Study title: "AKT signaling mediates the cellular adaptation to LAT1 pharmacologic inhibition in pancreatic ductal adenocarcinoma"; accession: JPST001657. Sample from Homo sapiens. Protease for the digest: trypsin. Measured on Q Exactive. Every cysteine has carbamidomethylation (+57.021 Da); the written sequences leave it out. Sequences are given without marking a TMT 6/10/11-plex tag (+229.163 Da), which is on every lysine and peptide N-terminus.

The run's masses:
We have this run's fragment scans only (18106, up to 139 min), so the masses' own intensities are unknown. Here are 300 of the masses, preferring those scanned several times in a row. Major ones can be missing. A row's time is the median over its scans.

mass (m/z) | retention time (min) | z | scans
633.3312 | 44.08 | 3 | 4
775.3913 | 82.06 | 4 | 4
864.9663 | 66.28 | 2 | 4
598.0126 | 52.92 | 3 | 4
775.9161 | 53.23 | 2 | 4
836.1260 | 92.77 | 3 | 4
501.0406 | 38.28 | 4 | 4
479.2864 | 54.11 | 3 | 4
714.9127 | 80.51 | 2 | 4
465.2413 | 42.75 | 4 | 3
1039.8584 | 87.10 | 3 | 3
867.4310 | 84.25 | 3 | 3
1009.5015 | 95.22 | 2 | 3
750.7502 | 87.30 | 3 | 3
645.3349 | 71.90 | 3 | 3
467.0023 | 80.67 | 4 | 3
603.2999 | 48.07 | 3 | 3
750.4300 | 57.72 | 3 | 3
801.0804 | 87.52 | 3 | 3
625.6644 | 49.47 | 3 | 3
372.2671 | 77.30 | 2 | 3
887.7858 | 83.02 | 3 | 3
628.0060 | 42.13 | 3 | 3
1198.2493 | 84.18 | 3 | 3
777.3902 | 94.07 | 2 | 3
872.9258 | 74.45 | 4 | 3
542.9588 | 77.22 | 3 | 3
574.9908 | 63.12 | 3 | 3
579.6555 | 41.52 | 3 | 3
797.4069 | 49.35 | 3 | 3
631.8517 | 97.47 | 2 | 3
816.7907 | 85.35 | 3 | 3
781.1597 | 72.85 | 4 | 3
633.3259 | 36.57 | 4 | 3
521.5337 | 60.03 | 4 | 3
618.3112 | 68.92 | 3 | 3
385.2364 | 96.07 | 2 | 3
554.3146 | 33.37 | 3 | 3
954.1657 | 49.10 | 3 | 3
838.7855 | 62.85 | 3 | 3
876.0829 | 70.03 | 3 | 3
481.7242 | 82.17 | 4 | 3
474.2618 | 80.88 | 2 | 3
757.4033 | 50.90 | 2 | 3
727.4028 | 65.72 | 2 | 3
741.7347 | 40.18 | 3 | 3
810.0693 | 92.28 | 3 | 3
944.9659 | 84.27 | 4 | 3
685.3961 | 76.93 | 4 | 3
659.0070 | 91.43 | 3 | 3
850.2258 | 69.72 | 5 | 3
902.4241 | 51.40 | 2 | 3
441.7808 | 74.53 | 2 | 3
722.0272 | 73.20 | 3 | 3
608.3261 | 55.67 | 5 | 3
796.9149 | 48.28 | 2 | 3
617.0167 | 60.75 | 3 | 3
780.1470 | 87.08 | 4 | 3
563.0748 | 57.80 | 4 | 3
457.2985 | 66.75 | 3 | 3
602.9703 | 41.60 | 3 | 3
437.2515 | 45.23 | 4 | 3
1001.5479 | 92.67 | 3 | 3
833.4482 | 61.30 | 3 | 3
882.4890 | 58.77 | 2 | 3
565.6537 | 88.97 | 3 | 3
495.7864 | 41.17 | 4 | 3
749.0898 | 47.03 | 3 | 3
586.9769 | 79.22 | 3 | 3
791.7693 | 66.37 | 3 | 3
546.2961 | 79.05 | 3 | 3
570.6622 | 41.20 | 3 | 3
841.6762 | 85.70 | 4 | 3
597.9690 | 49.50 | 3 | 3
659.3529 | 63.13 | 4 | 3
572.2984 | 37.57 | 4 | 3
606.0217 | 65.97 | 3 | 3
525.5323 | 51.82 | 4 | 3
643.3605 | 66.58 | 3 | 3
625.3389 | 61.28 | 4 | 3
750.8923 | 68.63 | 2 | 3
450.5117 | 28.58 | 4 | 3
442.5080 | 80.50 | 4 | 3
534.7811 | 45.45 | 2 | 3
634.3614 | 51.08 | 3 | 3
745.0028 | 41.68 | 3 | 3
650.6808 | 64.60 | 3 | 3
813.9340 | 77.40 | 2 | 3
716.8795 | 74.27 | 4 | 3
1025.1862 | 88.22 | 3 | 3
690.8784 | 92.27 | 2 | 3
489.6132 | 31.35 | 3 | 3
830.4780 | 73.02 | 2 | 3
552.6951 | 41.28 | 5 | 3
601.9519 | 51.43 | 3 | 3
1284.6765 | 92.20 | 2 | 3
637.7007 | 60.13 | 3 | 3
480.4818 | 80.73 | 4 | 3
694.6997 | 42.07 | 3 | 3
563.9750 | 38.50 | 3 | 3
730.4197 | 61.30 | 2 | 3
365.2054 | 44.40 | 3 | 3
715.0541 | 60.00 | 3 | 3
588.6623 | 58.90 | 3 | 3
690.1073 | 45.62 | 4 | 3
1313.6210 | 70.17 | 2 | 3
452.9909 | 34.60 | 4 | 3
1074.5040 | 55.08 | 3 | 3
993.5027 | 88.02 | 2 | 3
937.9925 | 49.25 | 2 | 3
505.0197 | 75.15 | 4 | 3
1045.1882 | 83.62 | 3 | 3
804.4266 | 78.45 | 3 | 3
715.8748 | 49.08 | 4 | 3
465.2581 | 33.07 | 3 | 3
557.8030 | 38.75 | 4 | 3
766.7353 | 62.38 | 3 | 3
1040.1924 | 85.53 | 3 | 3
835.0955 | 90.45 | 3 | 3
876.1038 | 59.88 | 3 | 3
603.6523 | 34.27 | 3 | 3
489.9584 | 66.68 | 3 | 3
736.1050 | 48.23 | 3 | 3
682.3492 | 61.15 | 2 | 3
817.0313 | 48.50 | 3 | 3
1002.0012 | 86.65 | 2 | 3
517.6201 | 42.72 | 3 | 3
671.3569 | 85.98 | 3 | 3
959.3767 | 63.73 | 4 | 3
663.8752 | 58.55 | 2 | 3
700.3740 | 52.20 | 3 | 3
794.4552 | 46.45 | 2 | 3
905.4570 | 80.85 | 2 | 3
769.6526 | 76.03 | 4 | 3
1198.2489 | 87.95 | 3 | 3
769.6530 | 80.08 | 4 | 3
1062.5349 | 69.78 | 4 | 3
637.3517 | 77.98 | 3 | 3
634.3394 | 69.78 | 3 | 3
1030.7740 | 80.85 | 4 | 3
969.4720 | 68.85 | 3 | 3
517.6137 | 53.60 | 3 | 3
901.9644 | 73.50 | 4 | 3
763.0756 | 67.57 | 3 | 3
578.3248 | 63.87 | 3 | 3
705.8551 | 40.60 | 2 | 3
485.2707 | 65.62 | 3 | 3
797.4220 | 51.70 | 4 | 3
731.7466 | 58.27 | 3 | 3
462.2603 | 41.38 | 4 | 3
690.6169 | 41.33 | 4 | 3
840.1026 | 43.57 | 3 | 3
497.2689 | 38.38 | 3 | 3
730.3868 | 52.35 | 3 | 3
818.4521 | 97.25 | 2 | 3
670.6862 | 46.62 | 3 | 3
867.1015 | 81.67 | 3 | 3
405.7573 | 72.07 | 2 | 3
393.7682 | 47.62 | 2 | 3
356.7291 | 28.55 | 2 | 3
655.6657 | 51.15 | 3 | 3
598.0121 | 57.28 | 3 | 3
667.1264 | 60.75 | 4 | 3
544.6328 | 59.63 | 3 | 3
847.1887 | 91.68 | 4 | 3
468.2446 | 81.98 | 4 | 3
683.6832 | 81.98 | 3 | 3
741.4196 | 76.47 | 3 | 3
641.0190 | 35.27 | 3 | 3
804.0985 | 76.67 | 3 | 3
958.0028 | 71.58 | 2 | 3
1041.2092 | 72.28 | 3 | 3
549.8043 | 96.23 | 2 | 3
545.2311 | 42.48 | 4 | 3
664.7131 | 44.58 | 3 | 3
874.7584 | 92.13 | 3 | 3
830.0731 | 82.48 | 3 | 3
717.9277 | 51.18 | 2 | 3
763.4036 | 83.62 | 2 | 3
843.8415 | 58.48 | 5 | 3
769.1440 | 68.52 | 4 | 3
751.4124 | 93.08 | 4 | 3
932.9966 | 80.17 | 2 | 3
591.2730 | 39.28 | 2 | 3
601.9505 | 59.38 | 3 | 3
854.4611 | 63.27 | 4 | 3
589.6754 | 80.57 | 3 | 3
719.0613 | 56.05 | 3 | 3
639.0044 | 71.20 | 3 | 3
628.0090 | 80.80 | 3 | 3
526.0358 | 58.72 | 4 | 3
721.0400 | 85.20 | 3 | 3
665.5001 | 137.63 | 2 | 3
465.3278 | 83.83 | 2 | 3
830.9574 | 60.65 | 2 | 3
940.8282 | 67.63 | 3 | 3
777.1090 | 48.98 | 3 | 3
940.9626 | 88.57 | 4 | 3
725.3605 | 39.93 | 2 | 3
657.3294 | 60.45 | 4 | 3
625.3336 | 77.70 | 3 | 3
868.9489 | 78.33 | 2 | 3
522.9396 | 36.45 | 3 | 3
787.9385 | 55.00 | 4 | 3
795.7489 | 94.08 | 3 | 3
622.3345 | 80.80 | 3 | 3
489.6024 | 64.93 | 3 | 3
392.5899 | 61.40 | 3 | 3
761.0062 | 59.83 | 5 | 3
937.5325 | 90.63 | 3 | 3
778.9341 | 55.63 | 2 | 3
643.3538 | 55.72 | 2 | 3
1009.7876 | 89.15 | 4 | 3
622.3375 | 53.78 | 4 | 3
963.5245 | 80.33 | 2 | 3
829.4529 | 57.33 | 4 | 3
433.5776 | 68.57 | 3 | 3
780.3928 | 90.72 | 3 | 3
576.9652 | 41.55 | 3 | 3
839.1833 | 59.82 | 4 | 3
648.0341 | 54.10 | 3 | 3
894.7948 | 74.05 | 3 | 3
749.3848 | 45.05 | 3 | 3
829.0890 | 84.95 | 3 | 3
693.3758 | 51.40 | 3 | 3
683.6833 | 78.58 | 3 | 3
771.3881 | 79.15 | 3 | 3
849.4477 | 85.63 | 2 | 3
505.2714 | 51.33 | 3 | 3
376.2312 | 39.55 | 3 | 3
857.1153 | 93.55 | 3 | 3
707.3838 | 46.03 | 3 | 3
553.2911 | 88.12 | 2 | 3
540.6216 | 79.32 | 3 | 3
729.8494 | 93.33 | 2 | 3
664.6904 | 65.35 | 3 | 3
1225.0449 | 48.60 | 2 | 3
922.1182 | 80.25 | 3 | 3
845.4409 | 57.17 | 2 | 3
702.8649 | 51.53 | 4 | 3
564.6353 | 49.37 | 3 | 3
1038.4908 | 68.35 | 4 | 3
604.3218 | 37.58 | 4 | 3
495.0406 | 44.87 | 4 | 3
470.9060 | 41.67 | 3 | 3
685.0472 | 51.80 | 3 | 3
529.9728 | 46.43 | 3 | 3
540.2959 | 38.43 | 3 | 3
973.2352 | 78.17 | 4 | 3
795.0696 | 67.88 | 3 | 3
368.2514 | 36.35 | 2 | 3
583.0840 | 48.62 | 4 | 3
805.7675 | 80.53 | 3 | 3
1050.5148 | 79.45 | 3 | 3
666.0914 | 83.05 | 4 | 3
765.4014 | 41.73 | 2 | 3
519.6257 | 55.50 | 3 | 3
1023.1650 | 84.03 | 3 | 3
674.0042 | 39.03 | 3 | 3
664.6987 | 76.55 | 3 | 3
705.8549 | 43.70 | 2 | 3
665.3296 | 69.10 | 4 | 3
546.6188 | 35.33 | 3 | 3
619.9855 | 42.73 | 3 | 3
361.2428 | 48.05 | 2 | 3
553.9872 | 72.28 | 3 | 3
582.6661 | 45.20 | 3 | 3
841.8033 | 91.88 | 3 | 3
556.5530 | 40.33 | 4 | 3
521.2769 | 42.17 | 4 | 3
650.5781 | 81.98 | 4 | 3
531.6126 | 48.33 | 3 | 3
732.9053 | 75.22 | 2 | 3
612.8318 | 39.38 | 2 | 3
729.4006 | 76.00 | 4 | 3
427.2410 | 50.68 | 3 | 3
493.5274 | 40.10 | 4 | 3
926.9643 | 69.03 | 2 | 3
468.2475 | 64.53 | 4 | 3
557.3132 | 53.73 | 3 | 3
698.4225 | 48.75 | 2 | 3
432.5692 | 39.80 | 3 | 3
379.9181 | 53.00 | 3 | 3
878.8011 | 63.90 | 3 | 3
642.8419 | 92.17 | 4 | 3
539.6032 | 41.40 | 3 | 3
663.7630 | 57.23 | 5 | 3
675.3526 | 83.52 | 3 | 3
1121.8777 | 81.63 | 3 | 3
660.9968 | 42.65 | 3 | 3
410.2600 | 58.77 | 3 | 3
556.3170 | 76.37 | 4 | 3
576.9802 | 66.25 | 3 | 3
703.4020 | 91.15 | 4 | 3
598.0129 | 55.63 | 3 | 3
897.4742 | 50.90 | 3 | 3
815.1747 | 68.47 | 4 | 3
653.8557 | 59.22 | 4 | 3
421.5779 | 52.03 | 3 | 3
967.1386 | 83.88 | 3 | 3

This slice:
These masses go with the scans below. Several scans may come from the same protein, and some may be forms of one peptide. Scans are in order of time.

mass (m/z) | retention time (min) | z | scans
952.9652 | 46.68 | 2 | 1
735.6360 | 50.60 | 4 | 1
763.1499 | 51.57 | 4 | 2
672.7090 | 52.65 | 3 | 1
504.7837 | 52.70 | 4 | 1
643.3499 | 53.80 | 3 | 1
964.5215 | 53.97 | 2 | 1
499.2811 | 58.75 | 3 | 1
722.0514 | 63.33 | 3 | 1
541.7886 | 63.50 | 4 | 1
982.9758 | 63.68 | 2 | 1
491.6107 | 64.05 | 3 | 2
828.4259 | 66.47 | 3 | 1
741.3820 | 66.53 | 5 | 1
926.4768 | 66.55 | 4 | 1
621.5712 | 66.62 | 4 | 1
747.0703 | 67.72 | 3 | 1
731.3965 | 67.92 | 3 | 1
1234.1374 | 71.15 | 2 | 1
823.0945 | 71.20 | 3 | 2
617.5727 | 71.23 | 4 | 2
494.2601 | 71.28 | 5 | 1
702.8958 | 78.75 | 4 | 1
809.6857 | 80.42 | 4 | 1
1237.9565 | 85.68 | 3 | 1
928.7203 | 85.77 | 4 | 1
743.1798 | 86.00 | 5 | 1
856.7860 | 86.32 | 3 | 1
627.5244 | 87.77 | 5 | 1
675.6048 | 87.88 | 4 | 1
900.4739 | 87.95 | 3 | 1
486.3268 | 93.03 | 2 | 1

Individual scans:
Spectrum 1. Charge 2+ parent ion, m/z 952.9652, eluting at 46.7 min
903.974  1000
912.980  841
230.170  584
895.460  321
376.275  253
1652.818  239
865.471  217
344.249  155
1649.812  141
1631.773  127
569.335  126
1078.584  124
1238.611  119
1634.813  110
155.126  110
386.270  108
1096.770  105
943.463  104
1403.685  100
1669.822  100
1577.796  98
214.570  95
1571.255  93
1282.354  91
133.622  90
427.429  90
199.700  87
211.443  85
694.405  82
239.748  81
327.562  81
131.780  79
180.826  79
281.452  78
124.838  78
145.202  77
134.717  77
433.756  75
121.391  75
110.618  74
Marked peaks: 376.28: y1 +K; 694.41: y5; 865.47: y8 +GGG; 1078.58: y10 +NV; 1238.61: y11 +C; 386.27: b1 +R; 569.34: b3-H3PO4; 903.97: prec-H3PO4++; 230.17: tag ion
Suggested sequence: RNS[Phospho]CNVGGGGGGFK
Confidence: 0.90
Alternatives: none found

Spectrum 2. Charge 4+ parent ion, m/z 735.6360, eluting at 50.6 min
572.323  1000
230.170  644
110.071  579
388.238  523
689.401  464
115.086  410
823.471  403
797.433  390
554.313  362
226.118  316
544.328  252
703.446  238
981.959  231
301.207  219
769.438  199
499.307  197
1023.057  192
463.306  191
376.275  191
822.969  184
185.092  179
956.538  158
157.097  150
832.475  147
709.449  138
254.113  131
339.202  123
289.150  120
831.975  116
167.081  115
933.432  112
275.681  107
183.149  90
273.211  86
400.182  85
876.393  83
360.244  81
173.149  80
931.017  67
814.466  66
Marked peaks: 376.28: y1 +K; 463.31: y2 +S; 689.40: y4 +PE; 301.21: b1 +A; 388.24: b2 +S; 572.32: b4 +PS; 797.43: b6 +PQ; 822.97: y12-H3PO4++; 554.31: b4-H2O; 273.21: a1; 360.24: a2; 544.33: a4; 769.44: a6; 157.10: int(SP-CO); 167.08: int(SP-H2O); 185.09: int(SP); 226.12: int(PQ); 339.20: int(QPL); 400.18: int(QPSS); 110.07: imm. H; 230.17: tag ion; 823.47: y12-H3PO4++ M+1
Suggested sequence: ASPSPQPSSQPLQIHRQT[Phospho]PESK with an M+1 precursor
Confidence: 0.60
Alternatives: ASPSPQPSS[Phospho]QPLQIHRQTPESK with an M+1 precursor - 0.15; ASPSPQPS[Phospho]SQPLQIHRQTPESK with an M+1 precursor - 0.15

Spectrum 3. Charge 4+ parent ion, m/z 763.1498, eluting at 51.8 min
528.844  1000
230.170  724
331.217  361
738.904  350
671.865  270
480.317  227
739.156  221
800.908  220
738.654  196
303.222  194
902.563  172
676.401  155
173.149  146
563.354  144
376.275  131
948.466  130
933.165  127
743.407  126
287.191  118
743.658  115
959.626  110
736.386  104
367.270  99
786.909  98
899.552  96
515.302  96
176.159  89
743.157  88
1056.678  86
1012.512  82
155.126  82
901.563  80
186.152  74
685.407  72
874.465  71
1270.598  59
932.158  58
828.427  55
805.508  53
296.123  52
Marked peaks: 376.28: y1 +K; 367.27: y2++ +K; 959.63: y4 +PE; 480.32: y4++; 1056.68: y5 +P; 528.84: y5++; 331.22: b1 +T; 515.30: b3 +PS; 671.87: b8++; 736.39: b9++ +E; 800.91: b10++ +E; 563.35: y6-H3PO4++; 676.40: y8-H3PO4++; 948.47: b13-H3PO4++; 303.22: a1; 738.65: prec-H3PO4++++; 828.43: int(PKEED); 230.17: tag ion; 738.90: prec-H3PO4++++ M+1; 739.16: prec-H3PO4++++ M+2
Suggested sequence: TPSPKEEDEEPES[Phospho]PPEKK
Confidence: 0.99
Alternatives: none found

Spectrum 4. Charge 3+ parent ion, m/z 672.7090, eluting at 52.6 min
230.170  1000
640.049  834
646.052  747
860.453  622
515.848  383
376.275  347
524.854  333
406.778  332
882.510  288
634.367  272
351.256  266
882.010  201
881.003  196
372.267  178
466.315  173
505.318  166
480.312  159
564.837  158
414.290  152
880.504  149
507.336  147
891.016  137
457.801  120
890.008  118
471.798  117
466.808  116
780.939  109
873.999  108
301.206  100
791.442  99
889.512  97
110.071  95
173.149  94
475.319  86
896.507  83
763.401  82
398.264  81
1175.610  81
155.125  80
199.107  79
Marked peaks: 376.28: y1 +K; 505.32: y2 +E; 763.40: y4 +EE; 860.45: y5 +P; 372.27: b2++ +KR; 1175.61: y8-H3PO4; 406.78: b3-H3PO4++; 480.31: b4-H3PO4++; 640.05: prec-H3PO4+++; 230.17: tag ion
Suggested sequence: KRS[Phospho]FVPEEEK
Confidence: 0.99
Alternatives: none found

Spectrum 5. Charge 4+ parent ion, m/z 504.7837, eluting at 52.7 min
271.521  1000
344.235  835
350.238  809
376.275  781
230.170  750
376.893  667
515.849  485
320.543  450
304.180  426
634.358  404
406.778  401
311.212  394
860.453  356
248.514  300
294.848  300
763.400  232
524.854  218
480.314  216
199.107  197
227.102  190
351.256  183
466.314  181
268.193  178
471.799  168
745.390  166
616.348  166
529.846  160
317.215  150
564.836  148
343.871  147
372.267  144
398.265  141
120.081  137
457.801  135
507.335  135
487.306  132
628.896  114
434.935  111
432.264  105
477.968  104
Same neutral mass as scan 4, at another charge and at about the same time. The peaks in common include that scan's b2++, y1, y4 and y5.
Marked peaks: 376.28: y1 +K; 634.36: y3 +EE; 763.40: y4 +E; 860.45: y5 +P; 372.27: b2++ +KR; 248.51: b2+++; 304.18: b3+++ +S[Phospho]; 487.31: y2-H2O; 616.35: y3-H2O; 745.39: y4-H2O; 406.78: b3-H3PO4++; 480.31: b4-H3PO4++; 529.85: b5-H3PO4++; 120.08: imm. F; 230.17: tag ion
Suggested sequence: KRS[Phospho]FVPEEEK
Confidence: 0.99
Alternatives: none found

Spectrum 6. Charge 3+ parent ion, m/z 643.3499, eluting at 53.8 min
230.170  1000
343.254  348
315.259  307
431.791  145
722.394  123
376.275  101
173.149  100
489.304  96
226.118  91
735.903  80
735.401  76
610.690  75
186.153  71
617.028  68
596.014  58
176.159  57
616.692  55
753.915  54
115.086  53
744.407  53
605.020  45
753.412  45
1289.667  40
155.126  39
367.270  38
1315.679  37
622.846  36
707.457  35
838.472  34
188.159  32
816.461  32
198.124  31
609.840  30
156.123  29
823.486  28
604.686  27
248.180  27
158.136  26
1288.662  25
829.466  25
Marked peaks: 376.28: y1 +K; 367.27: y2++ +K; 431.79: y3++ +E; 489.30: y4++ +D; 343.25: b1 +L; 744.41: y9-H3PO4++; 315.26: a1; 610.69: prec-H3PO4+++; 230.17: tag ion
Suggested sequence: LPQTS[Phospho]DDEKK
Confidence: 0.60
Alternatives: LPQT[Phospho]SDDEKK - 0.40

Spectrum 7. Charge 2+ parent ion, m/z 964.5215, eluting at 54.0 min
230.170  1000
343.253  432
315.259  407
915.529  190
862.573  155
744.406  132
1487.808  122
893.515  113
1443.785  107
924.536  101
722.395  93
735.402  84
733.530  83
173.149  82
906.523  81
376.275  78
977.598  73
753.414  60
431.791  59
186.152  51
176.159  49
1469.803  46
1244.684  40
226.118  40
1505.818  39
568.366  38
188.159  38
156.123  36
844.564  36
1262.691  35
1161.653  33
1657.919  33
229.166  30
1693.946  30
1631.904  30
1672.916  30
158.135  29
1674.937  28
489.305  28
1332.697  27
Marked peaks: 376.28: y1 +K; 733.53: y2 +K; 862.57: y3 +E; 977.60: y4 +D; 343.25: b1 +L; 568.37: b3 +PQ; 844.56: y3-H2O; 1161.65: y6-H3PO4; 1262.69: y7-H3PO4; 1487.81: y9-H3PO4; 744.41: y9-H3PO4++; 315.26: a1; 915.53: prec-H3PO4++; 226.12: int(PQ); 230.17: tag ion
Suggested sequence: LPQTS[Phospho]DDEKK
Confidence: 0.65
Alternatives: LPQT[Phospho]SDDEKK - 0.30

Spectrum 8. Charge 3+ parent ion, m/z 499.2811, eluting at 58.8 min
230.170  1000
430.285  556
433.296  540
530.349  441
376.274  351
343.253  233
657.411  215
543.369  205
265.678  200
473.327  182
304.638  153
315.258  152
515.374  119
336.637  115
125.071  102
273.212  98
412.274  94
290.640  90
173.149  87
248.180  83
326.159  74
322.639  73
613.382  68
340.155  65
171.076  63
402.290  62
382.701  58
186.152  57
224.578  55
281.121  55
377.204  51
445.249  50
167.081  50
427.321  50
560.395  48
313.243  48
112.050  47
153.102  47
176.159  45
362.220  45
Marked peaks: 376.27: y1 +K; 433.30: y2 +G; 530.35: y3 +P; 265.68: y3++; 343.25: b1 +I; 430.29: b2 +S; 543.37: b3 +I; 657.41: b4 +N; 613.38: y4-H3PO4; 412.27: b2-H2O; 315.26: a1; 402.29: a2; 515.37: a3; 230.17: tag ion
Suggested sequence: ISINQT[Phospho]PGK
Confidence: 0.99
Alternatives: none found

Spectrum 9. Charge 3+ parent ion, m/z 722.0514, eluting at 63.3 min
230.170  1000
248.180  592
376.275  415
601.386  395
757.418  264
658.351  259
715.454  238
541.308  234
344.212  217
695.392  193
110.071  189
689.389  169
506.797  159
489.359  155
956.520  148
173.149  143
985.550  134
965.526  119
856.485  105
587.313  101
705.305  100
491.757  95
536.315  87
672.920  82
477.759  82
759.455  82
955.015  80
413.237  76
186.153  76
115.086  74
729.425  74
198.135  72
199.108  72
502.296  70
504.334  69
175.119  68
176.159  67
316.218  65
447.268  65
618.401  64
Marked peaks: 376.28: y1 +K; 504.33: y2 +Q; 601.39: y3 +P; 759.46: y5 +GT; 985.55: y7 +PE; 344.21: b1 +N; 587.31: b3 +WG; 658.35: b4 +A; 757.42: b5 +V; 856.49: b6 +V; 506.80: b7++ +R; 541.31: b8-H3PO4++; 316.22: a1; 502.30: a2; 729.43: a5; 689.39: prec-H3PO4+++; 199.11: int(TP); 230.17: tag ion
Suggested sequence: NWGAVVRS[Phospho]PEGTPQK
Confidence: 0.99
Alternatives: none found

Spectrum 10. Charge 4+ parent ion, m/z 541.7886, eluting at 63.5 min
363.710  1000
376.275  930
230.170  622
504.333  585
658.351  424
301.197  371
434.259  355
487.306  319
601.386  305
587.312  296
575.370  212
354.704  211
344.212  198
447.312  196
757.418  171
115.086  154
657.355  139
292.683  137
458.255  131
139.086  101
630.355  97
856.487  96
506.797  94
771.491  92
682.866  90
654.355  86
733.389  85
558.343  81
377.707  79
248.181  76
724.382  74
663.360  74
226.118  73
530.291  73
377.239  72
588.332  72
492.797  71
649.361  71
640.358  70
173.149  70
Same neutral mass as scan 9, in a different charge state and at about the same time. The peaks in common include scan 9's b3, b4, b5, b6, b7++, y1, y2 and y3.
Marked peaks: 376.28: y1 +K; 504.33: y2 +Q; 601.39: y3 +P; 301.20: y3++; 344.21: b1 +N; 530.29: b2 +W; 587.31: b3 +G; 658.35: b4 +A; 757.42: b5 +V; 856.49: b6 +V; 506.80: b7++ +R; 487.31: y2-NH3; 292.68: y3-NH3++; 654.36: b10-H3PO4++; 682.87: b11-H3PO4++; 733.39: b12-H3PO4++; 630.36: a4; 226.12: int(PQ); 230.17: tag ion
Suggested sequence: NWGAVVRS[Phospho]PEGTPQK
Confidence: 0.85
Alternatives: NWGAVVRSPEGT[Phospho]PQK - 0.10

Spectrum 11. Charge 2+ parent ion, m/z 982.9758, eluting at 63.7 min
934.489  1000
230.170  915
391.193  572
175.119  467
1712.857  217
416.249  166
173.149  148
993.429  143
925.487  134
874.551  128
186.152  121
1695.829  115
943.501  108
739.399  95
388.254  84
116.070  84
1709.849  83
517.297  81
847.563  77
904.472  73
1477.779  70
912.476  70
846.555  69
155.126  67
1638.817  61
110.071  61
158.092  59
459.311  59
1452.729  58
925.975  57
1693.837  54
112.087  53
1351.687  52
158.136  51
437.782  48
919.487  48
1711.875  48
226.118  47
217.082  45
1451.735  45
Marked peaks: 175.12: y1 +R; 391.19: y3 +SE; 416.25: b1 +W; 517.30: b2 +T; 874.55: b3 +K; 158.09: y1-NH3; 993.43: y9-H3PO4; 1451.74: y11-H3PO4; 388.25: a1; 846.56: a3; 112.09: imm. R-NH3; 230.17: tag ion; 1452.73: y11-H3PO4 M+1
Suggested sequence: WTKPSS[Phospho]FSDSER
Confidence: 0.35
Alternatives: WTKPSSFS[Phospho]DSER - 0.30; WTKPS[Phospho]SFSDSER - 0.25

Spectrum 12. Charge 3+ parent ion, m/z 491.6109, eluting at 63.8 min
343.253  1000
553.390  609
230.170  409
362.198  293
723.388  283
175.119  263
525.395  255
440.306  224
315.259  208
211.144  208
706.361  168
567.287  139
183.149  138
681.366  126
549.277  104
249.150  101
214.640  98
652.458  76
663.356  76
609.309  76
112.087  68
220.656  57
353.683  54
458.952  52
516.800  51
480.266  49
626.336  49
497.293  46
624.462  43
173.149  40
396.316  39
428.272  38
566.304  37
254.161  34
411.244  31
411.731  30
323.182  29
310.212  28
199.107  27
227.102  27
Marked peaks: 175.12: y1 +R; 428.27: y3 +PR; 214.64: y3++; 343.25: b1 +L; 440.31: b2 +P; 553.39: b3 +L; 652.46: b4 +V; 411.24: y3-NH3; 497.29: y4-H3PO4; 249.15: y4-H3PO4++; 626.34: y5-H3PO4; 723.39: y6-H3PO4; 362.20: y6-H3PO4++; 411.73: y7-H3PO4++; 516.80: y9-H3PO4++; 315.26: a1; 525.40: a3; 624.46: a4; 458.95: prec-H3PO4+++; 183.15: int(PL-CO); 199.11: int(PE-CO); 211.14: int(PL); 227.10: int(PE); 254.16: int(PR); 310.21: int(PLV); 112.09: imm. R-NH3; 230.17: tag ion
Suggested sequence: LPLVPES[Phospho]PRR
Confidence: 0.99
Alternatives: none found

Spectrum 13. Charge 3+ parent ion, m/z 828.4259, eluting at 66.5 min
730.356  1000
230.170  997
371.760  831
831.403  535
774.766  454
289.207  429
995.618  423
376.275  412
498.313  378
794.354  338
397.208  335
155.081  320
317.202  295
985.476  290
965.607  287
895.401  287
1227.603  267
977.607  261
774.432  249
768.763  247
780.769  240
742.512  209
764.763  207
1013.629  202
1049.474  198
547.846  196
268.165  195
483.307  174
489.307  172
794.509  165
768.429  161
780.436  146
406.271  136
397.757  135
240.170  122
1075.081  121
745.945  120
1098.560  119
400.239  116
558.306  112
Marked peaks: 376.28: y1 +K; 742.51: y4 +PLR; 371.76: y4++; 317.20: b1 +S; 794.35: b6; 895.40: b7 +T; 1049.47: b9 +PG; 406.27: y5-H3PO4++; 995.62: y7-H3PO4; 498.31: y7-H3PO4++; 547.85: y8-H3PO4++; 745.95: y12-H3PO4++; 400.24: b2-CH4SO; 558.31: b4-CH4SO; 730.36: b6-CH4SO; 831.40: b7-CH4SO; 985.48: b9-CH4SO; 1098.56: b10-CH4SO; 1227.60: b11-CH4SO; 289.21: a1; 268.17: int(PGL); 397.21: int(PGLE); 230.17: tag ion
Suggested sequence: SM[Oxidation]GTGDTPGLEVPSS[Phospho]PLRK
Confidence: 0.95
Alternatives: none found

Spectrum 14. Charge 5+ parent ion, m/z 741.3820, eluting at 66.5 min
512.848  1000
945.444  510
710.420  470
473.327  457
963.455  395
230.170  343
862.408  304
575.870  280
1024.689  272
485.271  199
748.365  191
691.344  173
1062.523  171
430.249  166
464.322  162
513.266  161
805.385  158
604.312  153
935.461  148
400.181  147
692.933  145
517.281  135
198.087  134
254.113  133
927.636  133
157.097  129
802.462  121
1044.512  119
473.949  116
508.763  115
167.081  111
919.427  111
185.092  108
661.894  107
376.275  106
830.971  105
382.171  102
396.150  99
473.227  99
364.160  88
Marked peaks: 376.28: y1 +K; 473.33: y2 +P; 927.64: y4 +PK; 464.32: y4++; 1024.69: y5 +P; 512.85: y5++; 430.25: b2 +AE; 517.28: b3 +S; 604.31: b4 +S; 691.34: b5 +S; 748.37: b6 +G; 805.39: b7 +G; 862.41: b8 +G; 963.46: b9 +T; 1062.52: b10 +V; 575.87: y7-H3PO4++; 661.89: y9-H3PO4++; 710.42: y10-H3PO4++; 802.46: y12-H3PO4++; 830.97: y13-H3PO4++; 945.44: b9-H2O; 1044.51: b10-H2O; 935.46: a9; 157.10: int(PS-CO); 167.08: int(PS-H2O); 185.09: int(PS); 400.18: int(PSSAG); 513.27: int(PSSAGI); 230.17: tag ion
Suggested sequence: AESSSGGGTVPSSAGILEQGPSPGDGS[Phospho]PPKPK
Confidence: 0.99
Alternatives: none found

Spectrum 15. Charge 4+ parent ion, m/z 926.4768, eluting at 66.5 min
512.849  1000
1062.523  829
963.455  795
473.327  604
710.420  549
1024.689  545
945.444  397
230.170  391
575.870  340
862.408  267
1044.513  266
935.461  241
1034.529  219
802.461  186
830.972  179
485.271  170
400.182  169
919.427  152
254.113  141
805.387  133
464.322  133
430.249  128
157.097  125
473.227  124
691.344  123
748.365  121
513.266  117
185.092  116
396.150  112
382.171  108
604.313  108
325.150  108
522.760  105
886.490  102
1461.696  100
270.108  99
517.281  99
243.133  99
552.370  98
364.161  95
The same neutral mass as scan 14, at another charge and at about the same time. The peaks in common include scan 14's b7, b8, b9, b10, y2, y4++, y5 and y5++.
Marked peaks: 473.33: y2 +PK; 464.32: y4++ +PK; 1024.69: y5 +P; 512.85: y5++; 430.25: b2 +AE; 517.28: b3 +S; 604.31: b4 +S; 691.34: b5 +S; 748.37: b6 +G; 805.39: b7 +G; 862.41: b8 +G; 963.46: b9 +T; 1062.52: b10 +V; 1461.70: b15; 575.87: y7-H3PO4++; 710.42: y10-H3PO4++; 802.46: y12-H3PO4++; 830.97: y13-H3PO4++; 945.44: b9-H2O; 1044.51: b10-H2O; 935.46: a9; 1034.53: a10; 157.10: int(PS-CO); 185.09: int(PS); 243.13: int(LE); 270.11: int(PGD); 400.18: int(PSSAG); 513.27: int(PSSAGI); 552.37: int(PPK); 230.17: tag ion
Suggested sequence: AESSSGGGTVPSSAGILEQGPSPGDGS[Phospho]PPKPK
Confidence: 0.99
Alternatives: none found

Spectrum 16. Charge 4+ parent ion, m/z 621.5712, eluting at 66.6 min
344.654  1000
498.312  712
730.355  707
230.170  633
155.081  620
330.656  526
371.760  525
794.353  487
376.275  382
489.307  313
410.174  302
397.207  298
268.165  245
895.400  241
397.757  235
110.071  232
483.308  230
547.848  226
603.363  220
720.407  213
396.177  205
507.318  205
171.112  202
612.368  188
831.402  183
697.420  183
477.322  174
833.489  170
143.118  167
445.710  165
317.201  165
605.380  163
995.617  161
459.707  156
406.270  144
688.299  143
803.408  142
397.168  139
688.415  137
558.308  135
The same neutral mass as scan 13, in a different charge state and at about the same time. Shared peaks include that scan's b1, b6, b7, y1 and y4++.
Marked peaks: 376.28: y1 +K; 371.76: y4++ +PLR; 317.20: b1 +S; 794.35: b6; 895.40: b7 +T; 406.27: y5-H3PO4++; 995.62: y7-H3PO4; 498.31: y7-H3PO4++; 547.85: y8-H3PO4++; 612.37: y9-H3PO4++; 697.42: y11-H3PO4++; 558.31: b4-CH4SO; 730.36: b6-CH4SO; 831.40: b7-CH4SO; 268.17: int(PGL); 397.21: int(PGLE); 230.17: tag ion
Suggested sequence: SM[Oxidation]GTGDTPGLEVPSS[Phospho]PLRK
Confidence: 0.95
Alternatives: none found

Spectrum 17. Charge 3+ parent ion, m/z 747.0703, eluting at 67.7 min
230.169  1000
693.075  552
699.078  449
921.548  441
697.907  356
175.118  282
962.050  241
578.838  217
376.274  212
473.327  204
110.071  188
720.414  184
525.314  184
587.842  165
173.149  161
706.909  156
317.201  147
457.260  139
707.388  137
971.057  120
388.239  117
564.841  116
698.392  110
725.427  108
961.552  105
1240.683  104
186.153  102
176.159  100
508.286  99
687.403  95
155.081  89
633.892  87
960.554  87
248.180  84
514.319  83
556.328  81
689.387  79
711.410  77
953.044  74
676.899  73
Marked peaks: 175.12: y1 +R; 317.20: b1 +S; 388.24: b2 +A; 525.31: y5-CH4SO; 725.43: y7-CH4SO; 921.55: y9-CH4SO; 457.26: b3-H3PO4; 556.33: b4-H3PO4; 514.32: b6-H3PO4++; 578.84: b7-H3PO4++; 676.90: b9-H3PO4++; 720.41: b10-H3PO4++; 230.17: tag ion
Suggested sequence: SAS[Phospho]VNKEPVSLPGIM[Oxidation]R
Confidence: 0.98
Alternatives: none found

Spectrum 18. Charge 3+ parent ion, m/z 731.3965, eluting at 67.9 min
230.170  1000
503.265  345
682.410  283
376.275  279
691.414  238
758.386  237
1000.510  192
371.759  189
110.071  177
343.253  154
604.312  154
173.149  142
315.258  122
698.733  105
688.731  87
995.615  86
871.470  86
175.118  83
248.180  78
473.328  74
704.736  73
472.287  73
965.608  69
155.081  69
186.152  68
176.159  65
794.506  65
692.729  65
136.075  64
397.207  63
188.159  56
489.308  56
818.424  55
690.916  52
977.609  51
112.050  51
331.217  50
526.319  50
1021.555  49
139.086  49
Relative to scan 16, this peptide measures about 291.09 Da lighter. The peaks in common include scan 16's y1 and y4++. Shifted by that mass: that scan's b6 to 503.27 (b3 here), b7 to 604.31 (b4 here).
Marked peaks: 376.28: y1 +K; 371.76: y4++ +PLR; 331.22: b1 +T; 503.27: b3 +GD; 604.31: b4 +T; 758.39: b6 +PG; 871.47: b7 +L; 1000.51: b8 +E; 995.62: y7-H3PO4; 698.73: prec-H3PO4+++; 397.21: int(PGLE); 230.17: tag ion
Suggested sequence: TGDTPGLEVPSS[Phospho]PLRK
Confidence: 0.80
Alternatives: TGDTPGLEVPS[Phospho]SPLRK - 0.15

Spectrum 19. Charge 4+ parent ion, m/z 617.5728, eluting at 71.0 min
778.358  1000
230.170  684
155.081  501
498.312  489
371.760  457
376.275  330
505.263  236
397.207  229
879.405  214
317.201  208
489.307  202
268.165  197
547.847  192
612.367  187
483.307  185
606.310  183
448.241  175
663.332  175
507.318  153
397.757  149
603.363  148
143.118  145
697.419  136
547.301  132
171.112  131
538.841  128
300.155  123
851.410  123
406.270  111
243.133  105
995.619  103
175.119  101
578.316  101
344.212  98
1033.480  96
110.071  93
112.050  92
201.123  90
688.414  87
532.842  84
Against scan 16, the neutral mass is about 15.99 Da lighter. Recurring here: that scan's b1, y1 and y4++. Shifted by that mass: that scan's b6 to 778.36, b7 to 879.41.
Marked peaks: 376.28: y1 +K; 371.76: y4++ +PLR; 547.30: y7++ +PSS[Phospho]; 317.20: b1 +S; 448.24: b2 +M; 505.26: b3 +G; 606.31: b4 +T; 663.33: b5 +G; 778.36: b6 +D; 879.41: b7 +T; 1033.48: b9 +PG; 406.27: y5-H3PO4++; 995.62: y7-H3PO4; 498.31: y7-H3PO4++; 547.85: y8-H3PO4++; 612.37: y9-H3PO4++; 697.42: y11-H3PO4++; 578.32: a4; 851.41: a7; 143.12: int(GL-CO); 155.08: int(PG); 171.11: int(GL); 243.13: int(LE); 268.17: int(PGL); 300.16: int(GLE); 397.21: int(PGLE); 230.17: tag ion
Suggested sequence: SMGTGDTPGLEVPSS[Phospho]PLRK
Confidence: 0.98
Alternatives: none found

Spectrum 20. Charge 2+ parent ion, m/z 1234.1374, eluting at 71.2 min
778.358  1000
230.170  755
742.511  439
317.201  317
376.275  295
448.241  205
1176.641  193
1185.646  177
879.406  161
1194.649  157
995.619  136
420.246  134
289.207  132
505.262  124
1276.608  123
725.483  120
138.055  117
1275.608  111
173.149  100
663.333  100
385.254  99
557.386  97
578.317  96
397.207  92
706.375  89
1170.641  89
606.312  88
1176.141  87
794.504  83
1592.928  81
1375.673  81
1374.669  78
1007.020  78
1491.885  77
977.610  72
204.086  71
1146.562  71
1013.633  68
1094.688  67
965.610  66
The same neutral mass as scan 19, in a different charge state and at about the same time. The peaks in common include that scan's b1, b2, b3, b4, b5, b6, b7 and y1.
Marked peaks: 376.28: y1 +K; 742.51: y4 +PLR; 317.20: b1 +S; 448.24: b2 +M; 505.26: b3 +G; 606.31: b4 +T; 663.33: b5 +G; 778.36: b6 +D; 879.41: b7 +T; 1146.56: b10 +PGL; 1275.61: b11 +E; 1374.67: b12 +V; 725.48: y4-NH3; 995.62: y7-H3PO4; 1094.69: y8-H3PO4; 289.21: a1; 420.25: a2; 578.32: a4; 397.21: int(PGLE); 230.17: tag ion; 1276.61: b11 M+1; 1375.67: b12 M+1
Suggested sequence: SMGTGDTPGLEVPSS[Phospho]PLRK
Confidence: 0.90
Alternatives: SMGTGDTPGLEVPS[Phospho]SPLRK - 0.10

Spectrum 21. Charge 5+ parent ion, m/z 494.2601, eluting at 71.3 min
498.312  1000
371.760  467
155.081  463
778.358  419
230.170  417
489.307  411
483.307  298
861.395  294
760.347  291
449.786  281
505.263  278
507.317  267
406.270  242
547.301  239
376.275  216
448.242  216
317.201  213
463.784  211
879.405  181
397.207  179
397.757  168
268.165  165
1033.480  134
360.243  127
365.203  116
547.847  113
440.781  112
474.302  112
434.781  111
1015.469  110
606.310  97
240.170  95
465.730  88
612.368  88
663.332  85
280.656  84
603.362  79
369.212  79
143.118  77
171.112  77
The same neutral mass as scan 19, at another charge and at about the same time. The peaks in common include that scan's b4, b5, b6, b7, b9, y1, y4++ and y7++.
Marked peaks: 376.28: y1 +K; 371.76: y4++ +PLR; 547.30: y7++ +PSS[Phospho]; 365.20: y7+++; 317.20: b1 +S; 448.24: b2 +M; 505.26: b3 +G; 606.31: b4 +T; 663.33: b5 +G; 778.36: b6 +D; 879.41: b7 +T; 1033.48: b9 +PG; 406.27: y5-H3PO4++; 449.79: y6-H3PO4++; 498.31: y7-H3PO4++; 547.85: y8-H3PO4++; 612.37: y9-H3PO4++; 760.35: b6-H2O; 861.40: b7-H2O; 1015.47: b9-H2O; 143.12: int(GL-CO); 155.08: int(PG); 171.11: int(GL); 268.17: int(PGL); 369.21: int(TPGL); 397.21: int(PGLE); 230.17: tag ion
Suggested sequence: SMGTGDTPGLEVPSS[Phospho]PLRK
Confidence: 0.98
Alternatives: none found

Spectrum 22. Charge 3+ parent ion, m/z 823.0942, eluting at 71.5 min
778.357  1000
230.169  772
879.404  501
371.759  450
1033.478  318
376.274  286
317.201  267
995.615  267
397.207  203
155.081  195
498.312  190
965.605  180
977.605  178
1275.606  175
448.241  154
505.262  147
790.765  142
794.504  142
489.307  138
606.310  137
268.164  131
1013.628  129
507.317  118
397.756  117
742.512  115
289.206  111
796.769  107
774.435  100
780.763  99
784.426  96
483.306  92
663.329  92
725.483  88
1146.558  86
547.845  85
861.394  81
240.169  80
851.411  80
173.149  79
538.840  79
The same neutral mass as scan 20, in a different charge state and at about the same time. Shared peaks include that scan's b4, b5, b6, b7, b10, b11, y1 and y4.
Marked peaks: 376.27: y1 +K; 742.51: y4 +PLR; 371.76: y4++; 317.20: b1 +S; 448.24: b2 +M; 505.26: b3 +G; 606.31: b4 +T; 663.33: b5 +G; 778.36: b6 +D; 879.40: b7 +T; 1033.48: b9 +PG; 1146.56: b10 +L; 1275.61: b11 +E; 725.48: y4-NH3; 995.62: y7-H3PO4; 498.31: y7-H3PO4++; 547.85: y8-H3PO4++; 861.39: b7-H2O; 289.21: a1; 851.41: a7; 155.08: int(PG); 268.16: int(PGL); 397.21: int(PGLE); 230.17: tag ion
Suggested sequence: SMGTGDTPGLEVPSS[Phospho]PLRK
Confidence: 0.85
Alternatives: SMGTGDTPGLEVPS[Phospho]SPLRK - 0.15

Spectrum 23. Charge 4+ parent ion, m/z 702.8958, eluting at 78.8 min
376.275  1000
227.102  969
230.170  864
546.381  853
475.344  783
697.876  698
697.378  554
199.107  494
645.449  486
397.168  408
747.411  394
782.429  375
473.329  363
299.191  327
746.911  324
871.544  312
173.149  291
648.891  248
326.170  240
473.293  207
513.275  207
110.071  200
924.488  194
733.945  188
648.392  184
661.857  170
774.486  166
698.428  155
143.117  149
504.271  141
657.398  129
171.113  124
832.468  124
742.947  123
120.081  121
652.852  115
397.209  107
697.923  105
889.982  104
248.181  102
Marked peaks: 376.28: y1 +K; 475.34: y2 +V; 546.38: y3 +A; 645.45: y4 +V; 774.49: y5 +E; 871.54: y6 +P; 397.17: b1 +S[Phospho]; 513.28: b5++; 661.86: b8++ +PSL; 697.38: b9++ +A; 746.91: b10++ +V; 782.43: b11++ +A; 504.27: b5-H2O++; 652.85: b8-H2O++; 648.39: b9-H3PO4++; 697.92: b10-H3PO4++; 924.49: b14-NH3++; 143.12: int(AV-CO); 171.11: int(AV); 199.11: int(PE-CO); 227.10: int(PE); 326.17: int(PEV); 397.21: int(APEV); 230.17: tag ion; 648.89: b9-H3PO4++ M+1; 697.88: b9++ M+1; 698.43: b10-H3PO4++ M+1; 747.41: b10++ M+1
Suggested sequence: S[Phospho]PSSKPSLAVAVDSAPEVAVK with an M+2 precursor
Confidence: 0.98
Alternatives: none found

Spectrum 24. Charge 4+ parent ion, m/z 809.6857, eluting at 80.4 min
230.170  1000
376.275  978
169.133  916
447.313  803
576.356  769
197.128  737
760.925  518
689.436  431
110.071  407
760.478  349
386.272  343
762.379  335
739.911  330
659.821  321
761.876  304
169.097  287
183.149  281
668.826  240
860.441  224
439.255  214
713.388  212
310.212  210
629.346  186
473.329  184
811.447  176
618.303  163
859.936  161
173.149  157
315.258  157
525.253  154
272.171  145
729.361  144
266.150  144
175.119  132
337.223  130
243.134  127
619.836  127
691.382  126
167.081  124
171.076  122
Marked peaks: 376.28: y1 +K; 447.31: y2 +A; 576.36: y3 +E; 689.44: y4 +I; 760.48: y5 +A; 386.27: b1 +R; 761.88: b12++; 859.94: b14++ +PV; 668.83: b10-H2O++; 266.15: int(PAP); 310.21: int(PVI); 439.26: int(PVIE); 230.17: tag ion; 762.38: b12++ M+1; 860.44: b14++ M+1
Suggested sequence: RPSTSQTVST[Phospho]PAPVPVIESTEAIEAK with an M+2 precursor
Confidence: 0.45
Alternatives: RPSTSQTVS[Phospho]TPAPVPVIESTEAIEAK with an M+2 precursor - 0.15; RPSTSQT[Phospho]VSTPAPVPVIESTEAIEAK with an M+2 precursor - 0.10; RPSTS[Phospho]QTVSTPAPVPVIESTEAIEAK with an M+2 precursor - 0.05

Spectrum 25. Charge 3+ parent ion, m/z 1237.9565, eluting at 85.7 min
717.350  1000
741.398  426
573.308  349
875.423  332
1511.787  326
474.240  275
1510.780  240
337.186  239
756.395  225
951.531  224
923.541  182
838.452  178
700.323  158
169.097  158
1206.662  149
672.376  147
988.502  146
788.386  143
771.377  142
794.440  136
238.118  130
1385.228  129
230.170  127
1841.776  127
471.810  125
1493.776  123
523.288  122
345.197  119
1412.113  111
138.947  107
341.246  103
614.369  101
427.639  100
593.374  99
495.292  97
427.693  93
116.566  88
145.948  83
Marked peaks: 717.35: y7; 788.39: y8 +A; 875.42: y9 +S; 988.50: y10 +I; 1510.78: y16; 345.20: b1 +D; 474.24: b2 +E; 573.31: b3 +V; 672.38: b4 +V; 700.32: y7-NH3; 1493.78: y16-NH3; 741.40: b5-H3PO4; 838.45: b6-H3PO4; 951.53: b7-H3PO4; 1206.66: b10-H3PO4; 169.10: int(AP); 337.19: int(APPA); 523.29: int(PPAASV); 230.17: tag ion; 1511.79: y16 M+1
Suggested sequence: DEVVS[Phospho]PLPSALQGPSGSLSAPPAASVISAPPSSSSR
Confidence: 0.90
Alternatives: none found

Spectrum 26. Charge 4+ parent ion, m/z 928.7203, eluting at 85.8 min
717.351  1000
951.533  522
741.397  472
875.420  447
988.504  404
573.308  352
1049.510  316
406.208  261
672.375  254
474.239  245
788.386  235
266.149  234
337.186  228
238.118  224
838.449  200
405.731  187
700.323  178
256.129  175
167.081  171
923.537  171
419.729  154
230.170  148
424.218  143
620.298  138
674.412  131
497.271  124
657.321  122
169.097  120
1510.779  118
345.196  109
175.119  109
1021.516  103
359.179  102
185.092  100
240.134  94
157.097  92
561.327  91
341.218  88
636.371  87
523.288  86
The same neutral mass as scan 25, at another charge and at about the same time. Recurring here: that scan's b2, b3, b4, y7, y8, y9, y10 and y16.
Marked peaks: 175.12: y1 +R; 620.30: y6; 717.35: y7 +P; 359.18: y7++; 788.39: y8 +A; 875.42: y9 +S; 988.50: y10 +I; 1510.78: y16; 345.20: b1 +D; 474.24: b2 +E; 573.31: b3 +V; 672.38: b4 +V; 1049.51: b7 +S[Phospho]PL; 700.32: y7-NH3; 741.40: b5-H3PO4; 838.45: b6-H3PO4; 951.53: b7-H3PO4; 1021.52: a7; 157.10: int(PS-CO); 167.08: int(PS-H2O); 169.10: int(AP); 185.09: int(PS); 238.12: int(PSA-H2O); 240.13: int(PAA); 256.13: int(PSA); 266.15: int(APP); 337.19: int(APPA); 424.22: int(PPAAS); 497.27: int(PSALQ); 523.29: int(PPAASV); 230.17: tag ion
Suggested sequence: DEVVS[Phospho]PLPSALQGPSGSLSAPPAASVISAPPSSSSR
Confidence: 0.90
Alternatives: none found

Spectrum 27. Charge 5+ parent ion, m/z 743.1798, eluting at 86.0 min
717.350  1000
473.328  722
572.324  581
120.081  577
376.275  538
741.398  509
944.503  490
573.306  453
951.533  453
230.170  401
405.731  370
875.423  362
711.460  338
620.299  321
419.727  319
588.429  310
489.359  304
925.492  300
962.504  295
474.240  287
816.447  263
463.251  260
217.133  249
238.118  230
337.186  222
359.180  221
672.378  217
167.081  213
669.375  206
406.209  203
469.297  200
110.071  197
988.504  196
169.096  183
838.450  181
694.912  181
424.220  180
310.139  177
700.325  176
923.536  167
The same neutral mass as scan 26, in a different charge state and at about the same time. The peaks in common include scan 26's b2, b3, b4, y6, y7, y7++, y9 and y10.
Marked peaks: 620.30: y6; 717.35: y7 +P; 359.18: y7++; 875.42: y9 +SA; 988.50: y10 +I; 474.24: b2 +DE; 573.31: b3 +V; 672.38: b4 +V; 700.33: y7-NH3; 741.40: b5-H3PO4; 838.45: b6-H3PO4; 951.53: b7-H3PO4; 337.19: int(APPA); 424.22: int(PPAAS); 230.17: tag ion
Suggested sequence: DEVVS[Phospho]PLPSALQGPSGSLSAPPAASVISAPPSSSSR
Confidence: 0.90
Alternatives: none found

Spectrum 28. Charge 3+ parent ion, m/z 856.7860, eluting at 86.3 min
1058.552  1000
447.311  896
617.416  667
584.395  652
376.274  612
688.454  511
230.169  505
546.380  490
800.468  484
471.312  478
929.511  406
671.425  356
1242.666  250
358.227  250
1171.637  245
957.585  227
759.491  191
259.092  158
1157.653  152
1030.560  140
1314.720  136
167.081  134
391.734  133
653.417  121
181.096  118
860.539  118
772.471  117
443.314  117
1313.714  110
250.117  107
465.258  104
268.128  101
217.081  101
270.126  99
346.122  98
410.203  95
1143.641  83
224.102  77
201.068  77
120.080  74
Marked peaks: 376.27: y1 +K; 447.31: y2 +A; 546.38: y3 +V; 617.42: y4 +A; 688.45: y5 +A; 759.49: y6 +A; 860.54: y7 +T; 957.59: y8 +P; 358.23: b2 +GA; 471.31: b3 +I; 584.40: b4 +L; 671.43: b5 +S; 800.47: b6 +E; 929.51: b7 +E; 1058.55: b8 +E; 1171.64: b9 +L; 1242.67: b10 +A; 1313.71: b11 +A; 1157.65: y10-H3PO4; 653.42: b5-H2O; 443.31: a3; 772.47: a6; 1030.56: a8; 1143.64: a9; 217.08: int(SE); 259.09: int(EE); 346.12: int(SEE); 230.17: tag ion; 1314.72: b11 M+1
Suggested sequence: GAILSEEELAAMS[Phospho]PTAAAVAK
Confidence: 0.99
Alternatives: none found

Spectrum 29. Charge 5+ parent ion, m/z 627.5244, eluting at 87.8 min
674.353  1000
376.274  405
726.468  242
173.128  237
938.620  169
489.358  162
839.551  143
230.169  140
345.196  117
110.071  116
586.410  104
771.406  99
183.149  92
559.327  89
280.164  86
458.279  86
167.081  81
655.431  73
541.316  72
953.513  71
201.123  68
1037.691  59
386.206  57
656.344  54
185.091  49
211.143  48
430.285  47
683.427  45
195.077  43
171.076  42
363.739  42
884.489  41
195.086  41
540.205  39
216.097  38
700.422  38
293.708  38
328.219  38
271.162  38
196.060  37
Marked peaks: 376.27: y1 +K; 489.36: y2 +L; 586.41: y3 +P; 293.71: y3++; 345.20: b1 +D; 458.28: b2 +I; 559.33: b3 +T; 674.35: b4 +D; 771.41: b5 +P; 884.49: b6 +L; 655.43: y4-H3PO4; 328.22: y4-H3PO4++; 726.47: y5-H3PO4; 363.74: y5-H3PO4++; 839.55: y6-H3PO4; 938.62: y7-H3PO4; 1037.69: y8-H3PO4; 541.32: b3-H2O; 656.34: b4-H2O; 953.51: b7-H2O; 430.29: a2; 173.13: int(LS-CO); 183.15: int(PL-CO); 195.09: int(GH); 201.12: int(LS); 211.14: int(PL); 216.10: int(NT); 110.07: imm. H; 230.17: tag ion
Suggested sequence: DITDPLSLNTCTDEGHVVLAS[Phospho]PLK
Confidence: 0.99
Alternatives: none found

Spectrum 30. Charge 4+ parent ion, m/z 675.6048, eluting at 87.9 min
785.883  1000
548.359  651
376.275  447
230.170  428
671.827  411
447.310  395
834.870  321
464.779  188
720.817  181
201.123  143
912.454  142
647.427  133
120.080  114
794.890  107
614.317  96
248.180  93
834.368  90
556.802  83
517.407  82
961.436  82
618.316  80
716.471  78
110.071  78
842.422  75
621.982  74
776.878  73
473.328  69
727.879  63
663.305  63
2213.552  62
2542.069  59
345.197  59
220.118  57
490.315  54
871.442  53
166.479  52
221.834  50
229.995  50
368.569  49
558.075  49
Marked peaks: 376.28: y1 +K; 447.31: y2 +A; 548.36: y3 +T; 647.43: y4 +V; 716.47: b2 +EK; 464.78: b4++ +PD; 663.31: b7++ +S[Phospho]DD; 720.82: b8++ +D; 834.87: b10++ +LD; 556.80: b6-H3PO4++; 614.32: b7-H3PO4++; 671.83: b8-H3PO4++; 785.88: b10-H3PO4++; 842.42: b11-H3PO4++; 961.44: b13-H2O++; 201.12: int(SL); 230.17: tag ion
Suggested sequence: EKPDS[Phospho]DDDLDIASLVTAK
Confidence: 0.99
Alternatives: none found

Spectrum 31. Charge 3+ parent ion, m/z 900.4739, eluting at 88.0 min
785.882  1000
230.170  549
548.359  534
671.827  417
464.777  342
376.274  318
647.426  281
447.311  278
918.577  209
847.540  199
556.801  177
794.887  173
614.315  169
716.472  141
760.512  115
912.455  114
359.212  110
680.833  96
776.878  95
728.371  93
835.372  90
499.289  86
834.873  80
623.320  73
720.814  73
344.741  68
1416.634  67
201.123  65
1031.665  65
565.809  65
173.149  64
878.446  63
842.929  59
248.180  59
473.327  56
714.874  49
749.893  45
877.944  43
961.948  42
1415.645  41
Same neutral mass as scan 30, in a different charge state and at about the same time. Shared peaks include scan 30's b2, b4++, b8++, b10++, y1, y2, y3 and y4.
Marked peaks: 376.27: y1 +K; 447.31: y2 +A; 548.36: y3 +T; 647.43: y4 +V; 760.51: y5 +L; 847.54: y6 +S; 918.58: y7 +A; 1031.67: y8 +I; 359.21: b1 +E; 716.47: b2 +K; 464.78: b4++ +PD; 720.81: b8++; 834.87: b10++ +LD; 499.29: b5-H3PO4++; 556.80: b6-H3PO4++; 614.32: b7-H3PO4++; 671.83: b8-H3PO4++; 728.37: b9-H3PO4++; 785.88: b10-H3PO4++; 877.94: b12-H3PO4++; 201.12: int(SL); 230.17: tag ion; 835.37: b10++ M+1; 878.45: b12-H3PO4++ M+1
Suggested sequence: EKPDS[Phospho]DDDLDIASLVTAK
Confidence: 0.99
Alternatives: none found

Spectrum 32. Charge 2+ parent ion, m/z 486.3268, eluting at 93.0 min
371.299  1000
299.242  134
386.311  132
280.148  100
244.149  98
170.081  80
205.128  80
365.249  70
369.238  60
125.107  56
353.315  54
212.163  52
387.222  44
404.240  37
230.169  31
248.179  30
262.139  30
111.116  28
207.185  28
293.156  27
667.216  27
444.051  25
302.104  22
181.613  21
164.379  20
Marked peaks: none made
Suggested sequence: none found

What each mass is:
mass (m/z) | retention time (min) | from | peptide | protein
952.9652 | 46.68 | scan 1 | RNS[Phospho]CNVGGGGGGFK | MEPCE
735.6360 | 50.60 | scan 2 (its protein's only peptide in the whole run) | ASPSPQPSSQPLQIHRQT[Phospho]PESK with an M+1 precursor (site uncertain) | EML4 (rests on one peptide)
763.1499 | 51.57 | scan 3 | TPSPKEEDEEPES[Phospho]PPEKK | NUCKS1
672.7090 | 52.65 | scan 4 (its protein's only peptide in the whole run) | KRS[Phospho]FVPEEEK | PHF14 (rests on one peptide)
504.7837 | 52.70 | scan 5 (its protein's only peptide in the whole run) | KRS[Phospho]FVPEEEK | PHF14 (rests on one peptide)
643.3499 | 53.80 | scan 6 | LPQTS[Phospho]DDEKK (site uncertain) | SLIRP
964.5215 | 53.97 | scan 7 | LPQTS[Phospho]DDEKK (site uncertain) | SLIRP
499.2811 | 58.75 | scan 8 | ISINQT[Phospho]PGK | LMO7
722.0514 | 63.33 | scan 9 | NWGAVVRS[Phospho]PEGTPQK | ZC3HC1
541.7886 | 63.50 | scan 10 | NWGAVVRS[Phospho]PEGTPQK (site uncertain) | ZC3HC1
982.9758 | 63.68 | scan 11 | WTKPSS[Phospho]FSDSER (site uncertain) | LEMD2
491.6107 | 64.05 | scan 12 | LPLVPES[Phospho]PRR | ZC3HC1
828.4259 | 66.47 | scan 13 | SM[Oxidation]GTGDTPGLEVPSS[Phospho]PLRK | ZC3HC1
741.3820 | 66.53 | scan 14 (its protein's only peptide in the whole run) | AESSSGGGTVPSSAGILEQGPSPGDGS[Phospho]PPKPK | ARHGAP17 (rests on one peptide)
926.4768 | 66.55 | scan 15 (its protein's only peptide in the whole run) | AESSSGGGTVPSSAGILEQGPSPGDGS[Phospho]PPKPK | ARHGAP17 (rests on one peptide)
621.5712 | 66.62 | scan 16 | SM[Oxidation]GTGDTPGLEVPSS[Phospho]PLRK | ZC3HC1
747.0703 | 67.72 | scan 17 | SAS[Phospho]VNKEPVSLPGIM[Oxidation]R | LMO7
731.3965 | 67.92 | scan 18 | TGDTPGLEVPSS[Phospho]PLRK (site uncertain) | ZC3HC1
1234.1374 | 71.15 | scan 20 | SMGTGDTPGLEVPSS[Phospho]PLRK (site uncertain) | ZC3HC1
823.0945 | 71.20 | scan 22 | SMGTGDTPGLEVPSS[Phospho]PLRK (site uncertain) | ZC3HC1
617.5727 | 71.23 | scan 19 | SMGTGDTPGLEVPSS[Phospho]PLRK | ZC3HC1
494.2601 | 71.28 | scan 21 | SMGTGDTPGLEVPSS[Phospho]PLRK | ZC3HC1
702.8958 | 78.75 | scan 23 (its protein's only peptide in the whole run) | S[Phospho]PSSKPSLAVAVDSAPEVAVK with an M+2 precursor | CDC40 (rests on one peptide)
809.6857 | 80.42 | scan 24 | RPSTSQTVST[Phospho]PAPVPVIESTEAIEAK with an M+2 precursor (only a guess) | TPR, if the peptide is right
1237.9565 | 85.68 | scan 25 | DEVVS[Phospho]PLPSALQGPSGSLSAPPAASVISAPPSSSSR | MEPCE
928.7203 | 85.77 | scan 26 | DEVVS[Phospho]PLPSALQGPSGSLSAPPAASVISAPPSSSSR | MEPCE
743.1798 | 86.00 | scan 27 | DEVVS[Phospho]PLPSALQGPSGSLSAPPAASVISAPPSSSSR | MEPCE
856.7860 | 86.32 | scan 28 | GAILSEEELAAMS[Phospho]PTAAAVAK | TPR
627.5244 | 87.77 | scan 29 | DITDPLSLNTCTDEGHVVLAS[Phospho]PLK | MEPCE
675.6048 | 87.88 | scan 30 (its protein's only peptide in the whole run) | EKPDS[Phospho]DDDLDIASLVTAK | LUZP1 (rests on one peptide)
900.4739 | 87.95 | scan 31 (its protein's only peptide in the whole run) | EKPDS[Phospho]DDDLDIASLVTAK | LUZP1 (rests on one peptide)
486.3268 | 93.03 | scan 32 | not assigned | -

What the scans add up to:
- Scans 1, 25, 26, 27 and 29: 3 peptides of 7SK snRNA methylphosphate capping enzyme (MEPCE, Q7L2J0). These scans cover residues 150-163, 234-257 and 326-361 of its 689 residues.
- Scans 8 and 17: 2 peptides of LIM domain only protein 7 (LMO7, Q8WWI1). These scans cover residues 1043-1051 and 1491-1506 of its 1683 residues.
- Scans 9, 10, 12, 13, 16, 18, 19, 20, 21 and 22: 4 peptides of Zinc finger C3HC-type protein 1 (ZC3HC1, Q86WB0). These scans cover residues 17-31, 315-324 and 381-399 of its 502 residues.